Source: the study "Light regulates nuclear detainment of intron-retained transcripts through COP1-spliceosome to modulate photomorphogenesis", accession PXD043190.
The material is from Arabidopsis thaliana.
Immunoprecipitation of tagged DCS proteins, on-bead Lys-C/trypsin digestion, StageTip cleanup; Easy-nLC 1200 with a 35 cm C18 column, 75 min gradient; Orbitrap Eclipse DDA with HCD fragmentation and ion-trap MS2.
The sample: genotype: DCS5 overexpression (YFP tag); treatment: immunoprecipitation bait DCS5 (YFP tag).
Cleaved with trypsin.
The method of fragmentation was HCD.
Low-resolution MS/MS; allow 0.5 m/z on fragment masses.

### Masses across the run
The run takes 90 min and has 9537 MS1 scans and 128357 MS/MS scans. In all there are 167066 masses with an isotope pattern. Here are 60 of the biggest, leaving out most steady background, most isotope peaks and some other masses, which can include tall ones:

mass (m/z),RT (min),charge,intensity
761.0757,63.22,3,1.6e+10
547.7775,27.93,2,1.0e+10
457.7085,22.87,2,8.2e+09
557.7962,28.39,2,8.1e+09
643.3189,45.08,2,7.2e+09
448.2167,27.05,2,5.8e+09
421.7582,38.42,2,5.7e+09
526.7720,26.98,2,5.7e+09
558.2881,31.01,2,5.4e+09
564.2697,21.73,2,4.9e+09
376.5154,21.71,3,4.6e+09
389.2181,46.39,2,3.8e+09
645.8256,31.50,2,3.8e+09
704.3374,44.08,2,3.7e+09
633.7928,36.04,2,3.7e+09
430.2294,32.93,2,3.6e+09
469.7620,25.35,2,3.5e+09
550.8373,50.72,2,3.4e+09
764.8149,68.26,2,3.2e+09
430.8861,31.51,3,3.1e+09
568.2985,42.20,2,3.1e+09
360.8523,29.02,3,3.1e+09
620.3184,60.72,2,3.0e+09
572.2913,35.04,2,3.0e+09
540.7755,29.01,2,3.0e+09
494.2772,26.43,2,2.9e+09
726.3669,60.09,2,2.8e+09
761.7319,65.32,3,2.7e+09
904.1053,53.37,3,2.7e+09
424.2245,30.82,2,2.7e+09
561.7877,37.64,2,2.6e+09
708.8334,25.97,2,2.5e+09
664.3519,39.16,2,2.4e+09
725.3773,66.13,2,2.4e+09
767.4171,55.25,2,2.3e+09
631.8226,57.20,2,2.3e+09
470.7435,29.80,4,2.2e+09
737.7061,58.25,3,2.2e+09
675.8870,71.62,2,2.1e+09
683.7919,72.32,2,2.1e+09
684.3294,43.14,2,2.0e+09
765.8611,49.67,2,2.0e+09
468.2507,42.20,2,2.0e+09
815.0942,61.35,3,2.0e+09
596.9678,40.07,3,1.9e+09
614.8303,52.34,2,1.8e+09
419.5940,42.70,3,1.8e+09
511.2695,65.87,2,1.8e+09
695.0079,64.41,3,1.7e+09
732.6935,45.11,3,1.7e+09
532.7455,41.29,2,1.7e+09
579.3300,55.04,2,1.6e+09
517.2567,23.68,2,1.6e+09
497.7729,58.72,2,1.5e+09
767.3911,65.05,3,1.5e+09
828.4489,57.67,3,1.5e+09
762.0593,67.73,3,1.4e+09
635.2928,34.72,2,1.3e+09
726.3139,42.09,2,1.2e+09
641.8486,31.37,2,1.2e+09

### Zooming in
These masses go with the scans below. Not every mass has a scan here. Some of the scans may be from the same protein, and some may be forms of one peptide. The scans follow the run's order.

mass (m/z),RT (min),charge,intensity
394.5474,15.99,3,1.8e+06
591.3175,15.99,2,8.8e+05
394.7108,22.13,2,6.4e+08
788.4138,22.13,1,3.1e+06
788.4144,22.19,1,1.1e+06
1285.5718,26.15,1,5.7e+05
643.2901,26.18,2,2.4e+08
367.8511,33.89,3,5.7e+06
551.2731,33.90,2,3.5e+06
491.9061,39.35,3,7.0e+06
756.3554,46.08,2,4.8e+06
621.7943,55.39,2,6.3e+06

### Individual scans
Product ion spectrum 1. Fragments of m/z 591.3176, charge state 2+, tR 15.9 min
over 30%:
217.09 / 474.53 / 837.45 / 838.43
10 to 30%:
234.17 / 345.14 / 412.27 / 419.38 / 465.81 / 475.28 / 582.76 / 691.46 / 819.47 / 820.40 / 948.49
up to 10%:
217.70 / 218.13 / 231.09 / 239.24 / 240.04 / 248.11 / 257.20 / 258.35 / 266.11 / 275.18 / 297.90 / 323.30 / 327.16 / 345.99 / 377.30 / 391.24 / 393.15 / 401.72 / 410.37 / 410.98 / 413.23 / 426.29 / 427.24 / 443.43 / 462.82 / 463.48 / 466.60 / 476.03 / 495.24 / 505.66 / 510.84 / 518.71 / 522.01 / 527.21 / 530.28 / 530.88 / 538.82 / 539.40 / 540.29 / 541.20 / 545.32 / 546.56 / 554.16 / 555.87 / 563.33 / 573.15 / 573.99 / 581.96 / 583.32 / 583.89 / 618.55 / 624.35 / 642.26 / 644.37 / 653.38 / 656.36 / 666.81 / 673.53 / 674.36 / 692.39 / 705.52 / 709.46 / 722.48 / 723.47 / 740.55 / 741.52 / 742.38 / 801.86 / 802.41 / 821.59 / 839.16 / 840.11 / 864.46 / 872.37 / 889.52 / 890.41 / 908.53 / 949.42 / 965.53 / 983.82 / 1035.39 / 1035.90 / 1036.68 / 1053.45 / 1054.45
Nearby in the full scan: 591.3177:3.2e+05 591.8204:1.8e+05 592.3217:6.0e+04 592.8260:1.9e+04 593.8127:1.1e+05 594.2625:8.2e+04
Best candidate: SEQPSLKHQK
Match confidence: almost certain, 99%
Not ruled out: none
Protein: Pre-mRNA-splicing factor SLU7-B (SMP2, O23174)
Peaks accounted for: [(217.09, "b2"), (257.20, "y2-H2O"), (275.18, "y2"), (345.14, "b3"), (412.27, "y3"), (413.23, "y3 isotope"), (419.38, "y7^2+"), (474.53, "y8-H2O^2+"), (540.29, "y4"), (624.35, "b6-H2O"), (642.26, "b6"), (653.38, "y5"), (722.48, "y6-H2O"), (819.47, "y7-H2O"), (820.40, "y7-NH3"), (821.59, "y7-NH3 isotope"), (837.45, "y7"), (838.43, "y7 isotope"), (889.52, "b8-H2O"), (948.49, "y8-NH3"), (949.42, "y8-NH3 isotope"), (965.53, "y8")]

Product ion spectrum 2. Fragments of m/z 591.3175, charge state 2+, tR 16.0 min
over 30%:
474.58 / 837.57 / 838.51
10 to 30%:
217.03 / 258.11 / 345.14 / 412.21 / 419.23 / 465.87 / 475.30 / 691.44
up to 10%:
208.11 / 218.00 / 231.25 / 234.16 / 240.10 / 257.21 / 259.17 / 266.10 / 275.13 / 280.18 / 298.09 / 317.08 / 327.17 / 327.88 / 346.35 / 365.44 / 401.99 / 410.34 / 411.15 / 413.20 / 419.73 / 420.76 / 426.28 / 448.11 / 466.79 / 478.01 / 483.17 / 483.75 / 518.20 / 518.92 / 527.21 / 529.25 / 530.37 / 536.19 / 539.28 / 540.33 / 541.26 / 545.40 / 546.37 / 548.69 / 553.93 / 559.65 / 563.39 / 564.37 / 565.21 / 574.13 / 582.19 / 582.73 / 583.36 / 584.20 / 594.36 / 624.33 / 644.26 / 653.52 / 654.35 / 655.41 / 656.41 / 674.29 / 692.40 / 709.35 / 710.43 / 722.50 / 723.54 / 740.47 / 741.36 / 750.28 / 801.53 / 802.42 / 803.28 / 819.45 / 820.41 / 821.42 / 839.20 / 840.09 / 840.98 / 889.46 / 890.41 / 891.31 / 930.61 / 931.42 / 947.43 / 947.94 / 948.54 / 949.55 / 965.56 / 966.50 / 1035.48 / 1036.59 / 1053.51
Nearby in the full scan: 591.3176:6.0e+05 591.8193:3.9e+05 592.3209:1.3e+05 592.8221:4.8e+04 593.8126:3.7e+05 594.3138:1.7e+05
The same precursor as scan 1 and at about the same time. The peaks in common include that scan's b3, y2, y3, y4, y5, y7, y7^2+ and y8.
Best candidate: SEQPSLKHQK
Match confidence: almost certain, 99%
Not ruled out: none
Protein: Pre-mRNA-splicing factor SLU7-B (SMP2, O23174)
Peaks accounted for: [(217.03, "b2"), (257.21, "y2-H2O"), (258.11, "y2-NH3"), (275.13, "y2"), (345.14, "b3"), (412.21, "y3"), (413.20, "y3 isotope"), (419.23, "y7^2+"), (474.58, "y8-H2O^2+"), (540.33, "y4"), (653.52, "y5"), (654.35, "y5 isotope"), (740.47, "y6"), (741.36, "y6 isotope"), (819.45, "y7-H2O"), (837.57, "y7"), (838.51, "y7 isotope"), (889.46, "b8-H2O"), (948.54, "y8-NH3"), (949.55, "y8-NH3 isotope"), (965.56, "y8"), (1035.48, "b9")]

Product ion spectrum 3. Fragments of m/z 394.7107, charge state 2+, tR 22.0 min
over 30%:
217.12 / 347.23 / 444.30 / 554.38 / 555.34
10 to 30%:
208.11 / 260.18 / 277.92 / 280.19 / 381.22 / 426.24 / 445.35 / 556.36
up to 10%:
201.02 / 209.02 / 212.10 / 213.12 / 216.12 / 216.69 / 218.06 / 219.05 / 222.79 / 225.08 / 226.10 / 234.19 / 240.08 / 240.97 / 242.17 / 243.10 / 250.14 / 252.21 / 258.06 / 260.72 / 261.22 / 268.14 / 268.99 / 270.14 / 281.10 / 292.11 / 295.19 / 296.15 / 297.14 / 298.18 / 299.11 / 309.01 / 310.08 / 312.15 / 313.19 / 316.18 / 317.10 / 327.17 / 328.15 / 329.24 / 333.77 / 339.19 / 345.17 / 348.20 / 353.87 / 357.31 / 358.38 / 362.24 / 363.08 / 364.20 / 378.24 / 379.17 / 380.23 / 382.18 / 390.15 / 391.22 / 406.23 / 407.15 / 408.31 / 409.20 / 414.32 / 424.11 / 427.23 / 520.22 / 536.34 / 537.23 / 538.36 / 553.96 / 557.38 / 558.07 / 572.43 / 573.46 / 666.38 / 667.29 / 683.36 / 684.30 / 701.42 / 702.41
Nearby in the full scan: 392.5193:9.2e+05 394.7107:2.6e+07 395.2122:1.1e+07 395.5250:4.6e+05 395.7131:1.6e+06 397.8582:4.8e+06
Compared with scan 2, the neutral mass is about 393.21 Da lighter. The peaks in common include that scan's b2 and b3. Moved by the same mass: scan 2's y5 to 260.18 (y2 here), y6 to 347.23 (y3 here), y7 to 444.30 (y4 here), y8 to 572.43 (y5 here).
Best candidate: SEQPSLK
Match confidence: highly likely, 95%
Not ruled out: none
Protein: Pre-mRNA-splicing factor SLU7-B (SMP2, O23174)
Peaks accounted for: [(217.12, "b2"), (242.17, "y2-H2O"), (260.18, "y2"), (277.92, "y5-H2O^2+"), (327.17, "b3-H2O"), (329.24, "y3-H2O"), (345.17, "b3"), (347.23, "y3"), (426.24, "y4-H2O"), (444.30, "y4"), (445.35, "y4 isotope"), (555.34, "y5-NH3"), (556.36, "y5-NH3 isotope"), (572.43, "y5"), (573.46, "y5 isotope"), (683.36, "y6-H2O"), (701.42, "y6"), (702.41, "y6 isotope")]

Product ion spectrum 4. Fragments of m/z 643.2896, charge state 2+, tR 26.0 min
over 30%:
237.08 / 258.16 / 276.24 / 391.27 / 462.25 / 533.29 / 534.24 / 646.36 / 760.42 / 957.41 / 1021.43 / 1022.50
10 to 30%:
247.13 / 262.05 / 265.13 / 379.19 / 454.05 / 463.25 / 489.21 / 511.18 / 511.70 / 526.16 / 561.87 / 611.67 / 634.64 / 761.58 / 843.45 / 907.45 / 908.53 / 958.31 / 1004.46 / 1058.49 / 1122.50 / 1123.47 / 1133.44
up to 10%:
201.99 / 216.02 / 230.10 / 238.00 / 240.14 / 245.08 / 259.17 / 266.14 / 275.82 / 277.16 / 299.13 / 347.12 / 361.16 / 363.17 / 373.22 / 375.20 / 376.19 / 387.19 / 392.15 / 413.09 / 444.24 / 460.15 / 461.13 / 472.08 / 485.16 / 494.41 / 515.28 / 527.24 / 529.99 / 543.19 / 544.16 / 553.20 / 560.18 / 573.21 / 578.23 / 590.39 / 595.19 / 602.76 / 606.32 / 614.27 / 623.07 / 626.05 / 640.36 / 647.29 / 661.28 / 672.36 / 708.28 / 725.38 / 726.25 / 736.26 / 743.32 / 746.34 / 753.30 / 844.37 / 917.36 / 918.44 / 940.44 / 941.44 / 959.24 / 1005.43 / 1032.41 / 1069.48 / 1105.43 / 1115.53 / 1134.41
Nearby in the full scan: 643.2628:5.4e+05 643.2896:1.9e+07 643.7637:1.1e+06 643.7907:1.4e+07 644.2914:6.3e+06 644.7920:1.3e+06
Best candidate: YTNM[+15.9949]NIAADEK
Match confidence: almost certain, 99%
Not ruled out: none
Protein: Pre-mRNA-splicing factor SLU7-B (SMP2, O23174)
Peaks accounted for: [(237.08, "a2"), (247.13, "b2-H2O"), (258.16, "y2-H2O or y5-H2O^2+"), (265.13, "b2"), (276.24, "y2"), (361.16, "b3-H2O"), (373.22, "y3-H2O"), (379.19, "b3"), (391.27, "y3"), (392.15, "y3 isotope"), (444.24, "y4-H2O"), (462.25, "y4"), (463.25, "y4 isotope"), (511.18, "y9^2+"), (515.28, "y5-H2O"), (526.16, "b4"), (527.24, "b4 isotope"), (533.29, "y5"), (534.24, "y5 isotope"), (561.87, "y10^2+"), (634.64, "precursor-H2O^2+"), (640.36, "b5"), (646.36, "y6"), (647.29, "y6 isotope"), (725.38, "a6"), (736.26, "b6-NH3"), (753.30, "b6"), (760.42, "y7"), (761.58, "y7 isotope"), (907.45, "y8"), (908.53, "y8 isotope"), (1004.46, "y9-NH3"), (1005.43, "y9-NH3 isotope"), (1021.43, "y9"), (1022.50, "y9 isotope"), (1122.50, "y10"), (1123.47, "y10 isotope")]

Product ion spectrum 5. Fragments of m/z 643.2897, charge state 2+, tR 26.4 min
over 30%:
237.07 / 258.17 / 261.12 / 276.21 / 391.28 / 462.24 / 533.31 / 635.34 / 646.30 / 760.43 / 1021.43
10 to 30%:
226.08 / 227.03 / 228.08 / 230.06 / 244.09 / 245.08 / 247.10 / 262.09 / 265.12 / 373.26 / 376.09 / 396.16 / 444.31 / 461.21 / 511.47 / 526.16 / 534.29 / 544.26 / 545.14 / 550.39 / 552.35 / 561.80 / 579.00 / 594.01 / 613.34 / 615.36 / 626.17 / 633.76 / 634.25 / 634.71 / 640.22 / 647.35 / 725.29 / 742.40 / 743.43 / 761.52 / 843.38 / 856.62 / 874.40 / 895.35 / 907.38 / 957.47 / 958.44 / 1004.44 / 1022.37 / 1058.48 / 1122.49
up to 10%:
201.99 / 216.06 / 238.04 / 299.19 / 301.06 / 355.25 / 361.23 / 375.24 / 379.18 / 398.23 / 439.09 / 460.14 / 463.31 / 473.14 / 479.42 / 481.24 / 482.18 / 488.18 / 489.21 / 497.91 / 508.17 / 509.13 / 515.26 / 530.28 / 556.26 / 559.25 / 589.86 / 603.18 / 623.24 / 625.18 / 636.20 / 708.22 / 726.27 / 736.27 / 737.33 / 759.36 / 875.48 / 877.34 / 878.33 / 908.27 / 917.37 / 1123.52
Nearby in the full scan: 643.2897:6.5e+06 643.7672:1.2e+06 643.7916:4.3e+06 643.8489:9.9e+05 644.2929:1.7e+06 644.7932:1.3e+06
Same precursor as scan 4 and at about the same time. The peaks in common include scan 4's y4, y5, y6, y7, y8, y9, y10 and y10^2+.
Best candidate: YTNM[+15.9949]NIAADEK
Match confidence: almost certain, 99%
Not ruled out: none
Protein: Pre-mRNA-splicing factor SLU7-B (SMP2, O23174)
Peaks accounted for: [(237.07, "a2"), (247.10, "b2-H2O"), (258.17, "y2-H2O or y5-H2O^2+"), (265.12, "b2"), (276.21, "y2"), (361.23, "b3-H2O"), (379.18, "b3"), (391.28, "y3"), (462.24, "y4"), (463.31, "y4 isotope"), (508.17, "b4-H2O"), (509.13, "b4-NH3"), (515.26, "y5-H2O"), (526.16, "b4"), (533.31, "y5"), (534.29, "y5 isotope"), (561.80, "y10^2+"), (623.24, "b5-NH3"), (634.25, "precursor-H2O^2+"), (640.22, "b5"), (646.30, "y6"), (647.35, "y6 isotope"), (736.27, "b6-NH3"), (742.40, "y7-H2O"), (760.43, "y7"), (761.52, "y7 isotope"), (895.35, "b8"), (907.38, "y8"), (908.27, "y8 isotope"), (1004.44, "y9-NH3"), (1021.43, "y9"), (1022.37, "y9 isotope"), (1122.49, "y10"), (1123.52, "y10 isotope")]

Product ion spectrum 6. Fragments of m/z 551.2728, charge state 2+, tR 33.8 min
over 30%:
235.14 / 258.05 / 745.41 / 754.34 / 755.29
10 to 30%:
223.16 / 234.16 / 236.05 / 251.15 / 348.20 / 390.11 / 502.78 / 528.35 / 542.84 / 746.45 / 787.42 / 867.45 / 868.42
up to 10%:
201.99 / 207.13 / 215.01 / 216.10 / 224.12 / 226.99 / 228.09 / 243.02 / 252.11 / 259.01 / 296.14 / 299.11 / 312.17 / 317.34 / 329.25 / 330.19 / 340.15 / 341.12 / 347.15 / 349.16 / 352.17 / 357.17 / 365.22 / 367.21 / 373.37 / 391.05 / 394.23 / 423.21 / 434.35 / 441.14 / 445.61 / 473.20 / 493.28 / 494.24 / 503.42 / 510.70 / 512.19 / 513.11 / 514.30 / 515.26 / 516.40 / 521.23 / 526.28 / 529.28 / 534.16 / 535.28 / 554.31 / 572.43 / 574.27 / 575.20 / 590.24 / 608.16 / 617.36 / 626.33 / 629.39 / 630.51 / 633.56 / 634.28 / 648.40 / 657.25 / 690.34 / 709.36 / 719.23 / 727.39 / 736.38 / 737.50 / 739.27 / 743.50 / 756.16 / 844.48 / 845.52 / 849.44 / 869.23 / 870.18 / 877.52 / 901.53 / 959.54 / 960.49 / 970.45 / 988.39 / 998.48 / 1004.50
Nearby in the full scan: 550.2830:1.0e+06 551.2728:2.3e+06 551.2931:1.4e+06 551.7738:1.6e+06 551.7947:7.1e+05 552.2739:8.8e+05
Best candidate: PHIPEYMSK
Match confidence: almost certain, 99%
Not ruled out: none
Protein: Pre-mRNA-splicing factor SLU7-B (SMP2, O23174)
Peaks accounted for: [(207.13, "a2"), (223.16, "b4^2+"), (234.16, "y2"), (235.14, "b2"), (329.25, "y5^2+"), (347.15, "y3-H2O"), (348.20, "b3"), (365.22, "y3"), (502.78, "y8^2+"), (528.35, "y4"), (529.28, "y4 isotope"), (574.27, "b5"), (657.25, "y5"), (736.38, "y6-H2O"), (754.34, "y6"), (755.29, "y6 isotope"), (849.44, "y7-H2O"), (867.45, "y7"), (868.42, "b7"), (869.23, "b7 isotope"), (1004.50, "y8")]

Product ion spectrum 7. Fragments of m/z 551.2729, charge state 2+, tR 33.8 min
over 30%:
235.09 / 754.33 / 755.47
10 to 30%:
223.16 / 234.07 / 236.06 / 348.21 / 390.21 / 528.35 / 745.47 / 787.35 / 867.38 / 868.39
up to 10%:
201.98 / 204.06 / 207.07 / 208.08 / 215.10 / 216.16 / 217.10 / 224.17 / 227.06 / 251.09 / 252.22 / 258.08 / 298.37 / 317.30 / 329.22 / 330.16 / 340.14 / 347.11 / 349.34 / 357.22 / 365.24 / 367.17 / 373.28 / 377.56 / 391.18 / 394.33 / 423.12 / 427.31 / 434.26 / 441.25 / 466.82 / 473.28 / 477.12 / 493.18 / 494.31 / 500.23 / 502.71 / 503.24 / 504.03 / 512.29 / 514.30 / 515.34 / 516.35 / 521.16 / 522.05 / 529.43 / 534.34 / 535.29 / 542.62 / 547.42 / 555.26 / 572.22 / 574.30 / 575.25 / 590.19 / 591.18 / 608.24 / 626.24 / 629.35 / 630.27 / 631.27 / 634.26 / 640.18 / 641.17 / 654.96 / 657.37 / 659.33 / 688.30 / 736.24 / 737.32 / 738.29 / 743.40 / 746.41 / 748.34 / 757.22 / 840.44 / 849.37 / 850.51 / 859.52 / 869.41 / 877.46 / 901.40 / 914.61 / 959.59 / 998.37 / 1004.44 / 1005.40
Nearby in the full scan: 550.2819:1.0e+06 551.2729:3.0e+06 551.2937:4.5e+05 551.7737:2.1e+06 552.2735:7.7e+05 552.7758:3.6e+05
The same precursor as scan 6 and at about the same time. Recurring here: scan 6's y3, y4, y5, y5^2+, y6, y7, y8 and y8^2+.
Best candidate: PHIPEYMSK
Match confidence: almost certain, 99%
Not ruled out: none
Protein: Pre-mRNA-splicing factor SLU7-B (SMP2, O23174)
Peaks accounted for: [(207.07, "a2"), (223.16, "b4^2+"), (234.07, "y2"), (235.09, "b2"), (329.22, "y5^2+"), (347.11, "y3-H2O"), (348.21, "b3"), (365.24, "y3"), (434.26, "y7^2+"), (503.24, "y8^2+"), (528.35, "y4"), (529.43, "y4 isotope"), (574.30, "b5"), (657.37, "y5"), (736.24, "y6-H2O"), (754.33, "y6"), (755.47, "y6 isotope"), (867.38, "y7"), (1004.44, "y8"), (1005.40, "y8 isotope")]

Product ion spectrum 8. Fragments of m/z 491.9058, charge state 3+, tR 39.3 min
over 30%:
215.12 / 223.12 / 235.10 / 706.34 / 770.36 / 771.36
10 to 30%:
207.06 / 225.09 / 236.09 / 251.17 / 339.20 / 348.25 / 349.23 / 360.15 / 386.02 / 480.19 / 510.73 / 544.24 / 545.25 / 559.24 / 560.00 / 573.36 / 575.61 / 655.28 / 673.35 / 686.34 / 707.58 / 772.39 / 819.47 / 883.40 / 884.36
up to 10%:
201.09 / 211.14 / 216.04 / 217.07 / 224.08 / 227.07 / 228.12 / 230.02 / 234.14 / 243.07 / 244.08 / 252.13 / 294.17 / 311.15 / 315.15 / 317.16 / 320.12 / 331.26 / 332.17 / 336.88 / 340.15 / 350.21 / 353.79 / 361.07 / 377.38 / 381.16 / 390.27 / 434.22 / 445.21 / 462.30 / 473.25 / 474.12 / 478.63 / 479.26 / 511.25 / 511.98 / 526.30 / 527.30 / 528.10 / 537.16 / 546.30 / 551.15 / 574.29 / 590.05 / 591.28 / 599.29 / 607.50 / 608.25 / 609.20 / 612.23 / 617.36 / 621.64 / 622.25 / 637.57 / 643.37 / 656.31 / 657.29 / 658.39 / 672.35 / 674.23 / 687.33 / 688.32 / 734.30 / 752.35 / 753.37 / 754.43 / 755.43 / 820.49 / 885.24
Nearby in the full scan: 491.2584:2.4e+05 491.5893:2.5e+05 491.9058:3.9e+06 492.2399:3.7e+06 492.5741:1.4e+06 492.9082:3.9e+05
Best candidate: EINPHIPEYM[+15.9949]SK
Match confidence: almost certain, 99%
Not ruled out: none
Protein: Pre-mRNA-splicing factor SLU7-B (SMP2, O23174)
Peaks accounted for: [(215.12, "a2"), (225.09, "b2-H2O"), (234.14, "y2"), (243.07, "b2"), (339.20, "b3-H2O"), (381.16, "y3"), (386.02, "y6^2+"), (510.73, "y8^2+"), (544.24, "y4"), (559.24, "y9^2+"), (573.36, "b5-H2O"), (591.28, "b5"), (655.28, "y5-H2O or b11-H2O^2+"), (673.35, "y5"), (674.23, "y5 isotope"), (686.34, "b6-H2O"), (687.33, "b6-H2O isotope"), (770.36, "y6"), (771.36, "y6 isotope"), (883.40, "y7"), (884.36, "y7 isotope")]

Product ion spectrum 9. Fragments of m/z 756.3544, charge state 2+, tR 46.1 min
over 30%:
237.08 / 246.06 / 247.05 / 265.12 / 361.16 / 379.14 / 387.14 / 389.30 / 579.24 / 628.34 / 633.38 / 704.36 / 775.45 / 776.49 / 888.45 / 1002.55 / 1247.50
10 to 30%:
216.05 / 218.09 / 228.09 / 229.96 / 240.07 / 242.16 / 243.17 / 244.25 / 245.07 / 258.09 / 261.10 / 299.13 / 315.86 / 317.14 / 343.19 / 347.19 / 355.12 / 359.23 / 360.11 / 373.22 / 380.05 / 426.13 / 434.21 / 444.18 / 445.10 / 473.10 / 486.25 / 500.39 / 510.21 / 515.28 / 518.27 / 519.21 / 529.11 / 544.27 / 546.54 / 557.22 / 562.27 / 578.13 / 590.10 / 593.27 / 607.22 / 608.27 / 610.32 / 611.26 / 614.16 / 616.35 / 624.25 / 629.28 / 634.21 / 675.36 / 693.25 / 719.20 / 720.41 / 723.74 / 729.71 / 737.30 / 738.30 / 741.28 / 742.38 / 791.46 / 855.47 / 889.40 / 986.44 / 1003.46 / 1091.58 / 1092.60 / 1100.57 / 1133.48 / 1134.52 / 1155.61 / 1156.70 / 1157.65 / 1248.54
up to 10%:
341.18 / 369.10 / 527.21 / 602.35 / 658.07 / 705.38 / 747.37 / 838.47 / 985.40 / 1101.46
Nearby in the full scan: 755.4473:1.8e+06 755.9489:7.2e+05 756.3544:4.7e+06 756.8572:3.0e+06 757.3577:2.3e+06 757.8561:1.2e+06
Relative to scan 5, the neutral mass is about 226.13 Da heavier. Recurring here: that scan's b2 and b3. Moved by the same mass: scan 5's y8 to 1133.48 (y10 here), y9 to 1247.50 (y11 here).
Best candidate: YTNMNIAADEKIE
Match confidence: almost certain, 99%
Not ruled out: none
Protein: Pre-mRNA-splicing factor SLU7-B (SMP2, O23174)
Peaks accounted for: [(237.08, "a2"), (247.05, "b2-H2O"), (261.10, "y2"), (265.12, "b2"), (361.16, "b3-H2O"), (379.14, "b3"), (389.30, "y3"), (510.21, "b4"), (518.27, "y4"), (519.21, "y4 isotope"), (607.22, "b5-NH3"), (624.25, "b5"), (633.38, "y5"), (634.21, "y5 isotope"), (704.36, "y6"), (705.38, "y6 isotope"), (737.30, "b6"), (747.37, "precursor-H2O^2+"), (775.45, "y7"), (776.49, "y7 isotope"), (888.45, "y8"), (889.40, "y8 isotope"), (1002.55, "y9"), (1003.46, "y9 isotope"), (1133.48, "y10"), (1247.50, "y11"), (1248.54, "y11 isotope")]

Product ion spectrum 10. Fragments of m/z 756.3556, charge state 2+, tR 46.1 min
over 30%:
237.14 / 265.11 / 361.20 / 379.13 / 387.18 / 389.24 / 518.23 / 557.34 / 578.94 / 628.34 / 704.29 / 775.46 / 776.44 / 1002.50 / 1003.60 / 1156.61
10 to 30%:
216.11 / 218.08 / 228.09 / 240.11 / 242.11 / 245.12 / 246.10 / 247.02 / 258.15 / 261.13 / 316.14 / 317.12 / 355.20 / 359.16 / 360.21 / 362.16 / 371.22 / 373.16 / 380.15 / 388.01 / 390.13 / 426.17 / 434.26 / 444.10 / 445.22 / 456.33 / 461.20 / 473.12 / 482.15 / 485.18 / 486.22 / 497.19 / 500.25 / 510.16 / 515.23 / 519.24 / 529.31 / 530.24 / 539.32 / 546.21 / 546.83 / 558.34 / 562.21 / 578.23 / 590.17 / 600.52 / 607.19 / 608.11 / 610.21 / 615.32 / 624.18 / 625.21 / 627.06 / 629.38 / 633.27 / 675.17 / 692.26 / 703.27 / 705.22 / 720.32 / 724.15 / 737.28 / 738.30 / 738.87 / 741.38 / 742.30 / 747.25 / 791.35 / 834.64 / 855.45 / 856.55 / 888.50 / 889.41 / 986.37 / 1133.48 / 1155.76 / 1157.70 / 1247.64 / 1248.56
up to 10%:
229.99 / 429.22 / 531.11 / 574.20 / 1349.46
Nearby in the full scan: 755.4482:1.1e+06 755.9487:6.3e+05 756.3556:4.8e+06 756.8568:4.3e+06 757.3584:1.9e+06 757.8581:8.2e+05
The same precursor as scan 9 and at about the same time. The peaks in common include that scan's y4, y5, y6, y7, y8, y9, y10 and y11.
Best candidate: YTNMNIAADEKIE
Match confidence: almost certain, 99%
Not ruled out: none
Protein: Pre-mRNA-splicing factor SLU7-B (SMP2, O23174)
Peaks accounted for: [(237.14, "a2"), (261.13, "y2"), (265.11, "b2"), (361.20, "b3-H2O"), (371.22, "y3-H2O"), (379.13, "b3"), (380.15, "b3 isotope"), (389.24, "y3"), (390.13, "y3 isotope"), (482.15, "a4"), (500.25, "y4-H2O"), (510.16, "b4"), (518.23, "y4"), (607.19, "b5-NH3"), (608.11, "b5-NH3 isotope"), (615.32, "y5-H2O or y11-H2O^2+"), (624.18, "b5"), (625.21, "b5 isotope"), (633.27, "y5"), (704.29, "y6"), (705.22, "y6 isotope"), (720.32, "b6-NH3"), (737.28, "b6"), (747.25, "precursor-H2O^2+"), (775.46, "y7"), (776.44, "y7 isotope"), (791.35, "b7-NH3"), (888.50, "y8"), (889.41, "y8 isotope"), (1002.50, "y9"), (1003.60, "y9 isotope"), (1133.48, "y10"), (1247.64, "y11"), (1248.56, "y11 isotope")]

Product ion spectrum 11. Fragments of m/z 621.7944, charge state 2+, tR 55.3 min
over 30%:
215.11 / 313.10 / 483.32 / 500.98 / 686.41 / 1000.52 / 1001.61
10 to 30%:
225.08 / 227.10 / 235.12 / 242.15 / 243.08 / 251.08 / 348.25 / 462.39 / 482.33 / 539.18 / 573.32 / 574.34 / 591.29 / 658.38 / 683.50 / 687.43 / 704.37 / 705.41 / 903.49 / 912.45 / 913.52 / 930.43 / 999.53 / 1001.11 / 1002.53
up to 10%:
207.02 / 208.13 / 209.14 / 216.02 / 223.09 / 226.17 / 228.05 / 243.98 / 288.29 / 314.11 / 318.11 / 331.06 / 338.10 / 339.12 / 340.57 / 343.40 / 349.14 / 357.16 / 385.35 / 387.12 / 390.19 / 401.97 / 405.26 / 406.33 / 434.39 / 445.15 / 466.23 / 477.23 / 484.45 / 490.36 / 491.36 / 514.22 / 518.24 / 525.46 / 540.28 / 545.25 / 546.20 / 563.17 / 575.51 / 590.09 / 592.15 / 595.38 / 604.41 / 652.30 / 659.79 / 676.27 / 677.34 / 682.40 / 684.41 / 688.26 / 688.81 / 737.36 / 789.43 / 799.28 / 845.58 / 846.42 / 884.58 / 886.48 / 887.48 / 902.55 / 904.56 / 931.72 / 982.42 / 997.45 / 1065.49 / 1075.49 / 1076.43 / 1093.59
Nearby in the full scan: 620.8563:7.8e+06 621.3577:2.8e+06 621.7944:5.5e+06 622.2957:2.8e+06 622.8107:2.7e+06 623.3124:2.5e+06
Compared with scan 8, the neutral mass is about 231.12 Da lighter. The peaks in common include scan 8's b2 and b5. Shifted by that mass: scan 8's y4 to 313.10 (y2 here), y6 to 539.18 (y4 here), y7 to 652.30 (y5 here).
Best candidate: EINPHIPEYM
Match confidence: almost certain, 99%
Not ruled out: none
Protein: Pre-mRNA-splicing factor SLU7-B (SMP2, O23174)
Peaks accounted for: [(215.11, "a2"), (225.08, "b2-H2O"), (243.08, "b2"), (313.10, "y2"), (339.12, "b3-H2O"), (357.16, "b3"), (500.98, "y8^2+"), (539.18, "y4"), (540.28, "y4 isotope"), (573.32, "b5-H2O"), (591.29, "b5"), (592.15, "b5 isotope"), (652.30, "y5"), (686.41, "b6-H2O"), (687.43, "b6-H2O isotope"), (704.37, "b6"), (705.41, "b6 isotope"), (789.43, "y6"), (886.48, "y7"), (887.48, "y7 isotope"), (912.45, "b8-H2O"), (913.52, "b8-H2O isotope"), (930.43, "b8"), (982.42, "y8-H2O"), (1000.52, "y8"), (1065.49, "a9"), (1075.49, "b9-H2O"), (1093.59, "b9")]

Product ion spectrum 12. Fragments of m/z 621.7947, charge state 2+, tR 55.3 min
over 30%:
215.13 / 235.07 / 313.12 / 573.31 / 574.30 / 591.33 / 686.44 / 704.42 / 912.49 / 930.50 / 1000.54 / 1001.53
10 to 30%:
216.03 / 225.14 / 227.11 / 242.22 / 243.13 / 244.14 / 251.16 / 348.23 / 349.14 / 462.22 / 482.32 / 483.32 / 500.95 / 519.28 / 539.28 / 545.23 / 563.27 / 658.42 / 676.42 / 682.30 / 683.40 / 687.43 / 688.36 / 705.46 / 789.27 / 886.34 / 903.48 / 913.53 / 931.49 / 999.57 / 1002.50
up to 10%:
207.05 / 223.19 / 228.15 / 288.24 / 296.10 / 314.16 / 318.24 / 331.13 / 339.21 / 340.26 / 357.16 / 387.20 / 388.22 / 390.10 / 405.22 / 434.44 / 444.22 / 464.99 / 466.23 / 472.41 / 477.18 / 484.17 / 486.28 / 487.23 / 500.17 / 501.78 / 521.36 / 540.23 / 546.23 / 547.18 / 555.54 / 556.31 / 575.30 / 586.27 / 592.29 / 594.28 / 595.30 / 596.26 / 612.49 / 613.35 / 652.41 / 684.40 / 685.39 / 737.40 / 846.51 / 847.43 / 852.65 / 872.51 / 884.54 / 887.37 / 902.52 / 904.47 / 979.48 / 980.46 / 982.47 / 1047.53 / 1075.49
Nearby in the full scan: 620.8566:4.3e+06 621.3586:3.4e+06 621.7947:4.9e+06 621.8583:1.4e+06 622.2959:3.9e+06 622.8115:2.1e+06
Same precursor as scan 11 and at about the same time. Recurring here: that scan's b8, y2, y4, y5, y6, y7, y8 and y8^2+.
Best candidate: EINPHIPEYM
Match confidence: almost certain, 99%
Not ruled out: none
Protein: Pre-mRNA-splicing factor SLU7-B (SMP2, O23174)
Peaks accounted for: [(215.13, "a2"), (225.14, "b2-H2O"), (243.13, "b2"), (313.12, "y2"), (339.21, "b3-H2O"), (357.16, "b3"), (500.95, "y8^2+"), (539.28, "y4"), (540.23, "y4 isotope"), (573.31, "b5-H2O"), (591.33, "b5"), (592.29, "b5 isotope"), (652.41, "y5"), (676.42, "a6"), (686.44, "b6-H2O"), (704.42, "b6"), (705.46, "b6 isotope"), (789.27, "y6"), (886.34, "y7"), (887.37, "y7 isotope"), (902.52, "a8"), (912.49, "b8-H2O"), (930.50, "b8"), (931.49, "b8 isotope"), (982.47, "y8-H2O"), (1000.54, "y8"), (1001.53, "y8 isotope"), (1075.49, "b9-H2O")]

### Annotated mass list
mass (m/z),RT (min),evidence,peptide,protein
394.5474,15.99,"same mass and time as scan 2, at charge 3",SEQPSLKHQK,SMP2
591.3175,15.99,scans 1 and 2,SEQPSLKHQK,SMP2
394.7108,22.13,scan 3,SEQPSLK,SMP2
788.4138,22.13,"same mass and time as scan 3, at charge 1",SEQPSLK,SMP2
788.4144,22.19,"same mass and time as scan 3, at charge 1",SEQPSLK,SMP2
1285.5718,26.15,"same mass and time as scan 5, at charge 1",YTNM[+15.9949]NIAADEK,SMP2
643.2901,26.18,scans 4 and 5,YTNM[+15.9949]NIAADEK,SMP2
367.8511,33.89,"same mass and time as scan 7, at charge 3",PHIPEYMSK,SMP2
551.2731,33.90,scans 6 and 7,PHIPEYMSK,SMP2
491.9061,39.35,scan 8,EINPHIPEYM[+15.9949]SK,SMP2
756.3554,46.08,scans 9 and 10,YTNMNIAADEKIE,SMP2
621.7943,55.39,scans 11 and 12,EINPHIPEYM,SMP2

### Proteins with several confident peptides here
- Scans 1, 2, 3, 4, 5, 6, 7, 8, 9, 10, 11 and 12: 7 peptides of Pre-mRNA-splicing factor SLU7-B (SMP2, O23174). These scans cover residues 39-50, 57-66 and 120-132 of its 536 residues.